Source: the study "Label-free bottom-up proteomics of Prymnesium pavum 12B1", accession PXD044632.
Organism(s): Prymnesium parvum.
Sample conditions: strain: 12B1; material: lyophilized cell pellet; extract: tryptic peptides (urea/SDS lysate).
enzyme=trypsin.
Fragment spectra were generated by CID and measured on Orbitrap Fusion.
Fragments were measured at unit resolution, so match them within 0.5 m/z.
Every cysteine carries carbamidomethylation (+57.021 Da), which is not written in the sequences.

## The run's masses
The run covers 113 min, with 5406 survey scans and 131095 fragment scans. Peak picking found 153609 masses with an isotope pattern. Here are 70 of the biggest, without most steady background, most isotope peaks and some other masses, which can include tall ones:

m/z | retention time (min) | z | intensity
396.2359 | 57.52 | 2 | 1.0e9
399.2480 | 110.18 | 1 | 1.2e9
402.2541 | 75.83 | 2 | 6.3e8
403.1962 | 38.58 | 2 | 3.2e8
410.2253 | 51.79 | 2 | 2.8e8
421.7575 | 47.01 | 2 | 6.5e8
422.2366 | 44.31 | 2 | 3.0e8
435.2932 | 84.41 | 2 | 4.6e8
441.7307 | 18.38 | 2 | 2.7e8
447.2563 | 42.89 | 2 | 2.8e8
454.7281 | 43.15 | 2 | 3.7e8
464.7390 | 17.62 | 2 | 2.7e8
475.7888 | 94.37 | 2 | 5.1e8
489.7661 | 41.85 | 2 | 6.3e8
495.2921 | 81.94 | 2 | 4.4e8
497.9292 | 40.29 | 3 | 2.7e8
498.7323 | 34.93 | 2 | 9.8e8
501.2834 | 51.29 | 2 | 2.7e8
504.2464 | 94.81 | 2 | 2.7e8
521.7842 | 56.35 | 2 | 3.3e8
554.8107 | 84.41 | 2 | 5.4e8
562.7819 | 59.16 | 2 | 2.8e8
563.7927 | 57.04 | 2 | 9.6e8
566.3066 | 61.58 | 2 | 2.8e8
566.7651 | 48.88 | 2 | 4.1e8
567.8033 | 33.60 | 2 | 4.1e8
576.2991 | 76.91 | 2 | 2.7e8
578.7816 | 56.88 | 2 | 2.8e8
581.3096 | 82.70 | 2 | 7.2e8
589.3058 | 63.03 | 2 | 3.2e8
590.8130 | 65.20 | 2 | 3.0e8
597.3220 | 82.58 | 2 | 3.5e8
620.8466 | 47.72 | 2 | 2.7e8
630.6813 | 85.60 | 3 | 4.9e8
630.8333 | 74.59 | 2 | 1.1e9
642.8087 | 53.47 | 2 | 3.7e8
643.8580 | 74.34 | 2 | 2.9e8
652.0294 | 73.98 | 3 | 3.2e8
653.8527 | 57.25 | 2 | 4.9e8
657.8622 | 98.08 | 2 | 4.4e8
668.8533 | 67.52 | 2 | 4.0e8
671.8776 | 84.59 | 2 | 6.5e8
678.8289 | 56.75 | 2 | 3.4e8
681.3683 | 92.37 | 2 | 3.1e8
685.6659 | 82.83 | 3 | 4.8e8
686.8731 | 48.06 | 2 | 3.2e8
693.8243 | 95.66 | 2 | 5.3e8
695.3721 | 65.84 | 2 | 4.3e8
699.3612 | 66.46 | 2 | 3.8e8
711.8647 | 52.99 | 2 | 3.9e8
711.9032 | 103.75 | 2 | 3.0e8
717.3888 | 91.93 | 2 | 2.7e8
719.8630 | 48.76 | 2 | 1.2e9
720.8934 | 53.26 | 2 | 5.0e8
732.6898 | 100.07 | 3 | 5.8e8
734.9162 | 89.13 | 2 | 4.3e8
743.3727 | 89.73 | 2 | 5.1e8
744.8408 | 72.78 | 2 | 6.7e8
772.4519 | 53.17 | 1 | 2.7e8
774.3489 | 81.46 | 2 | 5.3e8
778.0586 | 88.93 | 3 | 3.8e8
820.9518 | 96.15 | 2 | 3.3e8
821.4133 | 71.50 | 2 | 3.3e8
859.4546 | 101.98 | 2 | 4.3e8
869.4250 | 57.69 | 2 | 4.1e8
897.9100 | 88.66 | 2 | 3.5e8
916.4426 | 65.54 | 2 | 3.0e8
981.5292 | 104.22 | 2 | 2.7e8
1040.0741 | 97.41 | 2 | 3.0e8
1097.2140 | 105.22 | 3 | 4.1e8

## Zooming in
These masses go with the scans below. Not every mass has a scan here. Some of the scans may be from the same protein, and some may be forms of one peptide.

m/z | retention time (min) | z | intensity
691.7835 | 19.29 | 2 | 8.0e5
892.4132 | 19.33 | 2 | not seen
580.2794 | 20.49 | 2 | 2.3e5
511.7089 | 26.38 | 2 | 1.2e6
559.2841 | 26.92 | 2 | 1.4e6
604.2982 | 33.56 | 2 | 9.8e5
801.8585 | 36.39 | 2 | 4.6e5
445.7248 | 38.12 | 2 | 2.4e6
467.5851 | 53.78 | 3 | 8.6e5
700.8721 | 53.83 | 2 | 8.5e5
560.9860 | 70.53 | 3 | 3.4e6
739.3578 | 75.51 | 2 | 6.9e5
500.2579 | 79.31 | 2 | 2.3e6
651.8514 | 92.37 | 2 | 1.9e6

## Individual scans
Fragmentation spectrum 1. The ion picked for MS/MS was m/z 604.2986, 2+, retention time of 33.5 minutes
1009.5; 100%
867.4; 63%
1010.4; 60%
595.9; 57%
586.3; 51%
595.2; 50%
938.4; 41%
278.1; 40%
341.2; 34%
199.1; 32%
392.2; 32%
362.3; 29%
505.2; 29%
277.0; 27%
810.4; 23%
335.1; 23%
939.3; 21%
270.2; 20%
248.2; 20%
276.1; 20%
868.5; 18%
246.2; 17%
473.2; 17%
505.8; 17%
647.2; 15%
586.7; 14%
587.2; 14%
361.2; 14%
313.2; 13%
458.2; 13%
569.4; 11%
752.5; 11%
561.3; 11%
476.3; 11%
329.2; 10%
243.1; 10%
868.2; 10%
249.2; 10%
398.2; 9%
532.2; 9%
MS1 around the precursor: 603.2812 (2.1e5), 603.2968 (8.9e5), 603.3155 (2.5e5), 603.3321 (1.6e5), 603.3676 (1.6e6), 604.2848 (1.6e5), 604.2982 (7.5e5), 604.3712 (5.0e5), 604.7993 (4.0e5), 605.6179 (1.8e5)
Ranking:
  VVAAGYDNGDVK	high, 99%
Source protein: WD repeat-containing protein 92 (AB1Y20_009939, A0AB34K6U4)
Labelled peaks:
199.1	b2+
246.2	y2+
270.2	b3+
313.2	a4+
341.2	b4+
361.2	y3+
398.2	b5+
505.2	y10++
532.2	y5+
561.3	b6+
595.2	p-H2O++
647.2	y6+
810.4	y7+
867.4	y8+
938.4	y9+
939.3	y9+ isotope
1009.5	y10+
1010.4	y10+ isotope

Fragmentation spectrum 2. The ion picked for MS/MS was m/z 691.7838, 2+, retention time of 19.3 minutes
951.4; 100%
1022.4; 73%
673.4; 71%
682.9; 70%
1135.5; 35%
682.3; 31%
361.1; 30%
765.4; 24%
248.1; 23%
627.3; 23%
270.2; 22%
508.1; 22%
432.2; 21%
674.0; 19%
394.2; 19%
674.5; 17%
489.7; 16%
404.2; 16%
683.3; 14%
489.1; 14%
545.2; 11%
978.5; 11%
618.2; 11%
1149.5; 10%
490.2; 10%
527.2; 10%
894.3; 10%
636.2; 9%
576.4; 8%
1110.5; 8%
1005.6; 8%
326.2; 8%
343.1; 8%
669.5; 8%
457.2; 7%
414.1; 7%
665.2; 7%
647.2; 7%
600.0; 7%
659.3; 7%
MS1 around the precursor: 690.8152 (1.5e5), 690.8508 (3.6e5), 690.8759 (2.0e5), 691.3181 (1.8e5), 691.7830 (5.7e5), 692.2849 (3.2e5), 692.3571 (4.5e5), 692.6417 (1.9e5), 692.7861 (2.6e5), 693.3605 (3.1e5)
Ranking:
  SCLAGEEQNCSK	high, 99%
Source protein: Enoyl reductase (ER) domain-containing protein (AB1Y20_017324, A0AB34JMV3)
Labelled peaks:
248.1	b2+
343.1	b3-H2O+
361.1	b3+
394.2	y3+
404.2	a4+
414.1	b4-H2O+
432.2	b4+
489.1	b5+
508.1	y4+
636.2	y5+
682.9	p-H2O++
765.4	y6+
894.3	y7+
951.4	y8+
1022.4	y9+
1135.5	y10+
1149.5	b10+

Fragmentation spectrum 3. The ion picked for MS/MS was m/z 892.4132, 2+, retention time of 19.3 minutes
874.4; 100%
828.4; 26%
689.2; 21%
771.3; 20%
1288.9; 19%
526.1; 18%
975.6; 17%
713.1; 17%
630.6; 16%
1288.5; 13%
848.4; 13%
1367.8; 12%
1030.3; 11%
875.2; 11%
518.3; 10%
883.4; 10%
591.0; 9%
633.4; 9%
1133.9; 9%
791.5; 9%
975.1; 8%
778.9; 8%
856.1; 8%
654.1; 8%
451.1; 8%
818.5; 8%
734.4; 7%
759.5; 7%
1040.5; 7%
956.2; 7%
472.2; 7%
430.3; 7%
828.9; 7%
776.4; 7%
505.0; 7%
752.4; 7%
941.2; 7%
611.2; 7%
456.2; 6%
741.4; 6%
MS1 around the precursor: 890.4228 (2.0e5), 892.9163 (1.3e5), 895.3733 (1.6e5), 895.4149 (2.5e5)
Ranking:
  SAEAHGQQTGGLTEGNAR	medium, 75%
  none of these	very low, 25%
Source protein: Homeobox domain-containing protein (AB1Y20_008300, A0AB34IV30), if the peptide is right
Labelled peaks:
713.1	b15++ or y14++
791.5	b8-H2O+
874.4	y9+
883.4	p-H2O++
975.6	y10+
1288.9	y13+
1367.8	b14+

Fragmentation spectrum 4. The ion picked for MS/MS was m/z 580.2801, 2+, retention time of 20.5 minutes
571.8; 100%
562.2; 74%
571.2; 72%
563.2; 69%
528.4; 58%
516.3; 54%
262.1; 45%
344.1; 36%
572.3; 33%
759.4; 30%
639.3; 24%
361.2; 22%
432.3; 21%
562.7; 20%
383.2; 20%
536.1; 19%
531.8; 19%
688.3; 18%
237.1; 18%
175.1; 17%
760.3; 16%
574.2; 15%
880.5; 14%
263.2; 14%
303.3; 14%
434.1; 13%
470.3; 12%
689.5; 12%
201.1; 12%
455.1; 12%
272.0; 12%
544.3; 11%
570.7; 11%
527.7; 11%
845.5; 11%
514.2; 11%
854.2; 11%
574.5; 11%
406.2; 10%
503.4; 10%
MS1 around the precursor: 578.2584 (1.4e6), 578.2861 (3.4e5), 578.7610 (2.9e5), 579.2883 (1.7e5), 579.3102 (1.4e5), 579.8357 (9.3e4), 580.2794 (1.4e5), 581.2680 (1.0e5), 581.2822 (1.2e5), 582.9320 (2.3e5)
Ranking:
  EAAEANAAAVDK	high, 99%
Source protein: Methyl-accepting transducer domain-containing protein (AB1Y20_023553, A0AB34JGK6)
Labelled peaks:
201.1	b2+
262.1	y2+
272.0	b3+
361.2	y3+
383.2	b4-H2O+
432.3	y4+
571.2	p-H2O++
574.2	y6+
639.3	b7-H2O+
688.3	y7+
759.4	y8+
760.3	y8+ isotope
880.5	b10-H2O+

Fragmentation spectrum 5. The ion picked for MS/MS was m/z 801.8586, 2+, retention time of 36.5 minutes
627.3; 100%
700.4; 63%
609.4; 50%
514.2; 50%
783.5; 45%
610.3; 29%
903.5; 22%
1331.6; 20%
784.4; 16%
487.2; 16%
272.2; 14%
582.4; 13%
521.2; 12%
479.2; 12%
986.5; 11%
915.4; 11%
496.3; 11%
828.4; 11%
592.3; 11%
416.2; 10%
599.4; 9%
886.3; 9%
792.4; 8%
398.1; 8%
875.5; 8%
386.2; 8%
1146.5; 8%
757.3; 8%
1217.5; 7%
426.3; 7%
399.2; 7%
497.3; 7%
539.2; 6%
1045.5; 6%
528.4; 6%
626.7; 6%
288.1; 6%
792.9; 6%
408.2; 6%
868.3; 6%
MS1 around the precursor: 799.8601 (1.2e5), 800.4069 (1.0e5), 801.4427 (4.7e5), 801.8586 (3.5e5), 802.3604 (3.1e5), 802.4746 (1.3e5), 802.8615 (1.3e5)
Ranking:
  SALNACASQPESDPR	high, 99%
Source protein: Uncharacterized protein (AB1Y20_001653, A0AB34KDX5)
Labelled peaks:
272.2	b3+ or y2+
386.2	b4+
599.4	b6-H2O+
609.4	y11++
700.4	y6+
757.3	b8-H2O+
792.9	p-H2O++
828.4	y7+
875.5	a9+
903.5	b9+
915.4	y8+
986.5	y9+
1146.5	y10+
1217.5	y11+
1331.6	y12+ or b13+

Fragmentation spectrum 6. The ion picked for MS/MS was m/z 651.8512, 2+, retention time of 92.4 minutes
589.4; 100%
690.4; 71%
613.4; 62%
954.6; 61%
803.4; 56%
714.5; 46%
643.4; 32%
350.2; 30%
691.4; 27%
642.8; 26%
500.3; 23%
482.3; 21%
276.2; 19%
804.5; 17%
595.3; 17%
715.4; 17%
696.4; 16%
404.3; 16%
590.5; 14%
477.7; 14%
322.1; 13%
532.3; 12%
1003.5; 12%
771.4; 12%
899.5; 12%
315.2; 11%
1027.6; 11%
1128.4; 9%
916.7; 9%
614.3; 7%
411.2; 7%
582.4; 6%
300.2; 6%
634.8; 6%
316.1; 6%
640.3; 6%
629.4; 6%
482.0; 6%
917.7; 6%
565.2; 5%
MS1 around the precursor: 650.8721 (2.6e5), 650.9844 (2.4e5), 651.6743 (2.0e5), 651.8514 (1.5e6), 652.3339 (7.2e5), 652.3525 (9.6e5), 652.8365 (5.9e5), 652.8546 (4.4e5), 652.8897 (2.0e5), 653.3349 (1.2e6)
Ranking:
  DLASLITGQQTR	high, 99%
Source protein: Uncharacterized protein (AB1Y20_001407, A0AB34KCG7)
Labelled peaks:
276.2	y2+
300.2	b3+
404.3	y3+
482.3	b5-H2O+
500.3	b5+
532.3	y4+
589.4	y5+
590.5	y5+ isotope
595.3	b6-H2O+
613.4	b6+
614.3	b6+ isotope
642.8	p-H2O++
690.4	y6+
691.4	y6+ isotope
696.4	b7-H2O+
714.5	b7+
715.4	b7+ isotope
771.4	b8+
803.4	y7+
804.5	y7+ isotope
899.5	b9+
916.7	y8+
917.7	y8+ isotope
1003.5	y9+
1027.6	b10+

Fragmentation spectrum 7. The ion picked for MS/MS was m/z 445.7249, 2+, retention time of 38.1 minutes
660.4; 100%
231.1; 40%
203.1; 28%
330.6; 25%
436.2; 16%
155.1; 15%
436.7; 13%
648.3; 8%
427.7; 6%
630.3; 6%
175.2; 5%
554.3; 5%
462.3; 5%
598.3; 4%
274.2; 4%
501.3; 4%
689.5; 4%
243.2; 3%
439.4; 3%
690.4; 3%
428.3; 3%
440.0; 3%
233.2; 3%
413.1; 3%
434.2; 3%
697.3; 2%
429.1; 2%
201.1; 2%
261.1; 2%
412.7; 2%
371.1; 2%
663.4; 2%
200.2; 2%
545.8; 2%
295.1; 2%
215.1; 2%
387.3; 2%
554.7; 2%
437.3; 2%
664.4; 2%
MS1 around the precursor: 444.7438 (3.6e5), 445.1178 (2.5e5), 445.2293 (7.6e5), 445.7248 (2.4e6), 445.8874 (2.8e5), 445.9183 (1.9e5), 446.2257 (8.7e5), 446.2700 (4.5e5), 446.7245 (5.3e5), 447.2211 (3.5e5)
Ranking: unidentified

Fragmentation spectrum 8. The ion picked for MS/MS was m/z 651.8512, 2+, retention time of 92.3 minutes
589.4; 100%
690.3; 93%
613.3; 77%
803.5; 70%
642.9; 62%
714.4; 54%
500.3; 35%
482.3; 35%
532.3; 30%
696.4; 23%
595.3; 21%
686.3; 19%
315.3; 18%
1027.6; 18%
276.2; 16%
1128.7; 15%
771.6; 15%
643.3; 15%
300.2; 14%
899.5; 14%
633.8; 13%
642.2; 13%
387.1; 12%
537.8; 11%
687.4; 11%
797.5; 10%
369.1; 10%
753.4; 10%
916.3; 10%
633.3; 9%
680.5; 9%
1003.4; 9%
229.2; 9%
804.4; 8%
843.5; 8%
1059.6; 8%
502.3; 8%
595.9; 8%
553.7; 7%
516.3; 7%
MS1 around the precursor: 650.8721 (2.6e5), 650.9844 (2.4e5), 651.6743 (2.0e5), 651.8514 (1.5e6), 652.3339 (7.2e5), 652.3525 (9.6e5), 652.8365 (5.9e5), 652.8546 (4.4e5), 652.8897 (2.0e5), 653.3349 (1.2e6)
The same precursor as scan 6 and at about the same time. Recurring here: scan 6's b9+, b10+, y2+, y4+, y5+, y6+, y7+ and y9+.
Ranking:
  DLASLITGQQTR	high, 99%
Source protein: Uncharacterized protein (AB1Y20_001407, A0AB34KCG7)
Labelled peaks:
229.2	b2+
276.2	y2+
300.2	b3+
369.1	b4-H2O+
387.1	b4+
482.3	b5-H2O+
500.3	b5+
502.3	y9++
532.3	y4+
537.8	y10++
589.4	y5+
595.3	b6-H2O+
613.3	b6+
642.9	p-H2O++
690.3	y6+
696.4	b7-H2O+
714.4	b7+
753.4	b8-H2O+
771.6	b8+
803.5	y7+
804.4	y7+ isotope
899.5	b9+
1003.4	y9+
1027.6	b10+
1128.7	b11+

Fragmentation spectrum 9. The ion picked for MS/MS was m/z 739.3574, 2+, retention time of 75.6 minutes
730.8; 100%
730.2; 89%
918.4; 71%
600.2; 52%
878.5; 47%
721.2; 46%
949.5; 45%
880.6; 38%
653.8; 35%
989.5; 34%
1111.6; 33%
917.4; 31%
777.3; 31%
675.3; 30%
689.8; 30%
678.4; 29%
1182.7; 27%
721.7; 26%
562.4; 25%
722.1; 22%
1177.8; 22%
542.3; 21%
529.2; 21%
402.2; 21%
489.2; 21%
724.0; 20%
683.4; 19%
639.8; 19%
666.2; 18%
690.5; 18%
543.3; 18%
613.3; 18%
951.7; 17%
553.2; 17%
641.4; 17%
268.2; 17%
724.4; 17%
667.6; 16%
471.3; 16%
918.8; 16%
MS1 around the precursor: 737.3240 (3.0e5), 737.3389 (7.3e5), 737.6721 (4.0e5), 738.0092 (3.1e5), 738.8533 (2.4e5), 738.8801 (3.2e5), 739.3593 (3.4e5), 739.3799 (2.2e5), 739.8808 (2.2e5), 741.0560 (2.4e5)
Ranking:
  AGATDLATVEMEAAK	high, 99%
Source protein: Methyl-accepting transducer domain-containing protein (AB1Y20_023553, A0AB34JGK6)
Labelled peaks:
529.2	b6+
600.2	b7+
639.8	y12++
675.3	y13++
678.4	y6+
683.4	b8-H2O+
730.8	p-H2O++
777.3	y7+
878.5	y8+
949.5	y9+
1177.8	y11+

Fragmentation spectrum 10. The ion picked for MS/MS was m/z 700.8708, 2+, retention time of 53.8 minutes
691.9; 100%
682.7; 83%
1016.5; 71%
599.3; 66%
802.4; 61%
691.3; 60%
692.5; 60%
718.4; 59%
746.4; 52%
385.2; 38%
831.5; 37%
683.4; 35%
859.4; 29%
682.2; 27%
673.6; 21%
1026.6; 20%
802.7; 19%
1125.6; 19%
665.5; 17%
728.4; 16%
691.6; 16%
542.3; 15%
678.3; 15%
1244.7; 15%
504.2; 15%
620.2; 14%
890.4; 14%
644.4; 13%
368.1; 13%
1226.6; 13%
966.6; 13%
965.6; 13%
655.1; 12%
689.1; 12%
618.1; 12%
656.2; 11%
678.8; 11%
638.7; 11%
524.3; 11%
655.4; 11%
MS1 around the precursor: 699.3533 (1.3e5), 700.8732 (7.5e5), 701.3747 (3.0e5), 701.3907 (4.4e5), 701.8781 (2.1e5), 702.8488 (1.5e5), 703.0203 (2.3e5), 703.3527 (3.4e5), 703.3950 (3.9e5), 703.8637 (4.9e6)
Ranking:
  RLDVDENAIVTR	fairly high, 90%
Source protein: Non-specific serine/threonine protein kinase (AB1Y20_014301, A0AB34IFE2)
Labelled peaks:
368.1	b3-NH3+
385.2	b3+
542.3	y5-NH3+
599.3	b5+
655.4	y6-H2O+
691.9	p-H2O++
728.4	b6+
802.4	y7+
1016.5	y9+
1026.6	b9+
1125.6	b10+
1226.6	b11+
1244.7	y11+

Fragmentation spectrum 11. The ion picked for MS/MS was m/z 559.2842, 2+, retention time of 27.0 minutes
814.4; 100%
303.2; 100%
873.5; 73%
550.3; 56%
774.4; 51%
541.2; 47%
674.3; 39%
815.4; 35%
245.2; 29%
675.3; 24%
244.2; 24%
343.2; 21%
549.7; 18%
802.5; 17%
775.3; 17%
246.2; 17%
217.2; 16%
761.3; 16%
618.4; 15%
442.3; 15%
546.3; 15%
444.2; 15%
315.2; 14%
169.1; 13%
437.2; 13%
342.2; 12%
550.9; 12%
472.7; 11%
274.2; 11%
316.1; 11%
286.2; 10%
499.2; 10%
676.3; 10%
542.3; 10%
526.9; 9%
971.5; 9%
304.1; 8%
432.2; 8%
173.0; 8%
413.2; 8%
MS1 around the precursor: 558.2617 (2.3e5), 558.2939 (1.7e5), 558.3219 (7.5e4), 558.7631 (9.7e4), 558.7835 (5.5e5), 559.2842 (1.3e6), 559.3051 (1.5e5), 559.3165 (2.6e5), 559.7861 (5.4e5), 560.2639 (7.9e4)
Ranking:
  TAAVVNEADAR via the M+1 peak	high, 99%
Source protein: Methyl-accepting transducer domain-containing protein (AB1Y20_023553, A0AB34JGK6)
Labelled peaks:
173.0	b2+
244.2	b3+
246.2	y2+
315.2	a4+
343.2	b4+
432.2	y4+
437.2	y8++
442.3	b5+
472.7	y9++
550.3	p-H2O++
675.3	y6+
676.3	y6+ isotope
774.4	y7+
775.3	y7+ isotope
873.5	y8+

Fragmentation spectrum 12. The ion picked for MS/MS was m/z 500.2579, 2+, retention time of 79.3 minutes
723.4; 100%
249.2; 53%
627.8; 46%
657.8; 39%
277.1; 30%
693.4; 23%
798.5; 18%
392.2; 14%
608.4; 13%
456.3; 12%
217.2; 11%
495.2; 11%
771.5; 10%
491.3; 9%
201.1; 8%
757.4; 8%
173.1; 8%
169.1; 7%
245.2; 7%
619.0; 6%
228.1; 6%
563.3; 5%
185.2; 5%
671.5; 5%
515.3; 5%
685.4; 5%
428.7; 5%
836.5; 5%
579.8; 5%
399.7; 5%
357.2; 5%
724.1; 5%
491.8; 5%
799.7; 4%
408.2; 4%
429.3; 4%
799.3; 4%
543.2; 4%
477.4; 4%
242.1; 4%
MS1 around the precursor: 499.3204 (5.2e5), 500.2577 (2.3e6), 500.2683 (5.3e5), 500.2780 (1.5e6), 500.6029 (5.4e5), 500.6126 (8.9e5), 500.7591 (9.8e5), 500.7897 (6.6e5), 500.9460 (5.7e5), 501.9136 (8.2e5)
Ranking:
  YLDLSFNK	high, 99%
Source protein: Non-specific serine/threonine protein kinase (AB1Y20_014301, A0AB34IFE2)
Labelled peaks:
249.2	a2+
277.1	b2+
392.2	b3+
408.2	y3+
491.3	p-H2O++
495.2	y4+
608.4	y5+
723.4	y6+
836.5	y7+

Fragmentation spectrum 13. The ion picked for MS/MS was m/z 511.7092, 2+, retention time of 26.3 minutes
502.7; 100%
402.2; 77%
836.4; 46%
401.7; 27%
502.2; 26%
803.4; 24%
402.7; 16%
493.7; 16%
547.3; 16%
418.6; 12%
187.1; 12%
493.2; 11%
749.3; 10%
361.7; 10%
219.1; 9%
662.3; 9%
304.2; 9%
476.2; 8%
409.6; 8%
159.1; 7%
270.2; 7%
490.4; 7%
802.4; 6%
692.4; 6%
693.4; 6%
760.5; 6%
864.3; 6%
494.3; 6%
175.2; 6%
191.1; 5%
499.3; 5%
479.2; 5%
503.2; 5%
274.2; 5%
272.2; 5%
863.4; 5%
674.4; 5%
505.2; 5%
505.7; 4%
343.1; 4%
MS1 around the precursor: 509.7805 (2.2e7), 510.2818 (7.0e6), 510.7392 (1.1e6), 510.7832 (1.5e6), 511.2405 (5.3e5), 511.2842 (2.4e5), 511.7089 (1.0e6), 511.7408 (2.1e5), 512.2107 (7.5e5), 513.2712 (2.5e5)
Ranking:
  GESSDGWER	high, 99%
Source protein: Non-specific serine/threonine protein kinase (AB1Y20_014301, A0AB34IFE2)
Labelled peaks:
175.2	y1+
187.1	b2+
274.2	b3+
304.2	y2+
343.1	b4-H2O+
418.6	y7++
476.2	b5+
490.4	y3+
502.7	p-H2O++
505.2	a6+
547.3	y4+
662.3	y5+
749.3	y6+
836.4	y7+

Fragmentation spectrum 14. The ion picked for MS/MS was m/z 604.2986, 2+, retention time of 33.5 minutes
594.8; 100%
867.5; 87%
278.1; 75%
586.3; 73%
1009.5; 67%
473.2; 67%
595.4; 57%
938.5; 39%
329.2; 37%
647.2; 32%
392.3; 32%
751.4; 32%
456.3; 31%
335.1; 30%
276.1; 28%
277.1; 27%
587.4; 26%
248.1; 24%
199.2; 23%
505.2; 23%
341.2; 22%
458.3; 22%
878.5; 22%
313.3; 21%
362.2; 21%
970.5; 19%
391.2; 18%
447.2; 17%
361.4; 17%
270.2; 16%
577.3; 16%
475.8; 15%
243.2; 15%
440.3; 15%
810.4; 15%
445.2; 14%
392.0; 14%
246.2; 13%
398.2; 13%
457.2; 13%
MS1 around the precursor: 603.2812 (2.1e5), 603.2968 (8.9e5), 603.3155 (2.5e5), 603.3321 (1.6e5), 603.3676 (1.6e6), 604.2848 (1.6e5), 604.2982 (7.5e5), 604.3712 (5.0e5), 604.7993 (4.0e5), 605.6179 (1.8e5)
The same precursor as scan 1 and at about the same time. The peaks in common include that scan's y2+, y3+, y6+, y7+, y8+, y9+, y10+ and y10++.
Ranking:
  VVAAGYDNGDVK	high, 99%
Source protein: WD repeat-containing protein 92 (AB1Y20_009939, A0AB34K6U4)
Labelled peaks:
199.2	b2+
246.2	y2+
270.2	b3+
313.3	a4+
341.2	b4+
361.4	y3+
398.2	b5+
505.2	y10++
594.8	p-H2O++
647.2	y6+
810.4	y7+
867.5	y8+
938.5	y9+
1009.5	y10+

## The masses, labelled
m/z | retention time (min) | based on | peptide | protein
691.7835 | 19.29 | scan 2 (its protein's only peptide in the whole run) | SCLAGEEQNCSK | Enoyl reductase (ER) domain-containing protein (A0AB34JMV3) (rests on one peptide)
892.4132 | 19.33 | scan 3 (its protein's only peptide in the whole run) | SAEAHGQQTGGLTEGNAR (uncertain) | Homeobox domain-containing protein (A0AB34IV30), if the peptide is right (rests on one peptide)
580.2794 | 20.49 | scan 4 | EAAEANAAAVDK | Methyl-accepting transducer domain-containing protein (A0AB34JGK6)
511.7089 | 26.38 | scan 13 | GESSDGWER | Non-specific serine/threonine protein kinase (A0AB34IFE2)
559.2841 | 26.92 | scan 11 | TAAVVNEADAR via the M+1 peak | Methyl-accepting transducer domain-containing protein (A0AB34JGK6)
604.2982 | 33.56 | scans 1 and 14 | VVAAGYDNGDVK | WD repeat-containing protein 92 (A0AB34K6U4)
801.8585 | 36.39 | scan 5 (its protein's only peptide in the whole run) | SALNACASQPESDPR | Uncharacterized protein (A0AB34KDX5) (rests on one peptide)
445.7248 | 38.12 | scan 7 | no label | -
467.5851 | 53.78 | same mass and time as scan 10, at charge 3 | RLDVDENAIVTR | Non-specific serine/threonine protein kinase (A0AB34IFE2)
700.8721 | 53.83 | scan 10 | RLDVDENAIVTR | Non-specific serine/threonine protein kinase (A0AB34IFE2)
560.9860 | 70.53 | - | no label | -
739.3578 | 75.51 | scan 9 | AGATDLATVEMEAAK | Methyl-accepting transducer domain-containing protein (A0AB34JGK6)
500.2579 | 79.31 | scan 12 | YLDLSFNK | Non-specific serine/threonine protein kinase (A0AB34IFE2)
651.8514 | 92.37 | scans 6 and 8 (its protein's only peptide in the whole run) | DLASLITGQQTR | Uncharacterized protein (A0AB34KCG7) (rests on one peptide)

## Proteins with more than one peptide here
- Scans 4, 9 and 11: 3 peptides of Methyl-accepting transducer domain-containing protein (AB1Y20_023553, A0AB34JGK6). These scans cover residues 924-938, 1004-1015 and 1034-1044 of its 1163 residues.
- Scans 10, 12 and 13: 3 peptides of Non-specific serine/threonine protein kinase (AB1Y20_014301, A0AB34IFE2). These scans cover residues 31-42, 233-240 and 279-287 of its 2088 residues.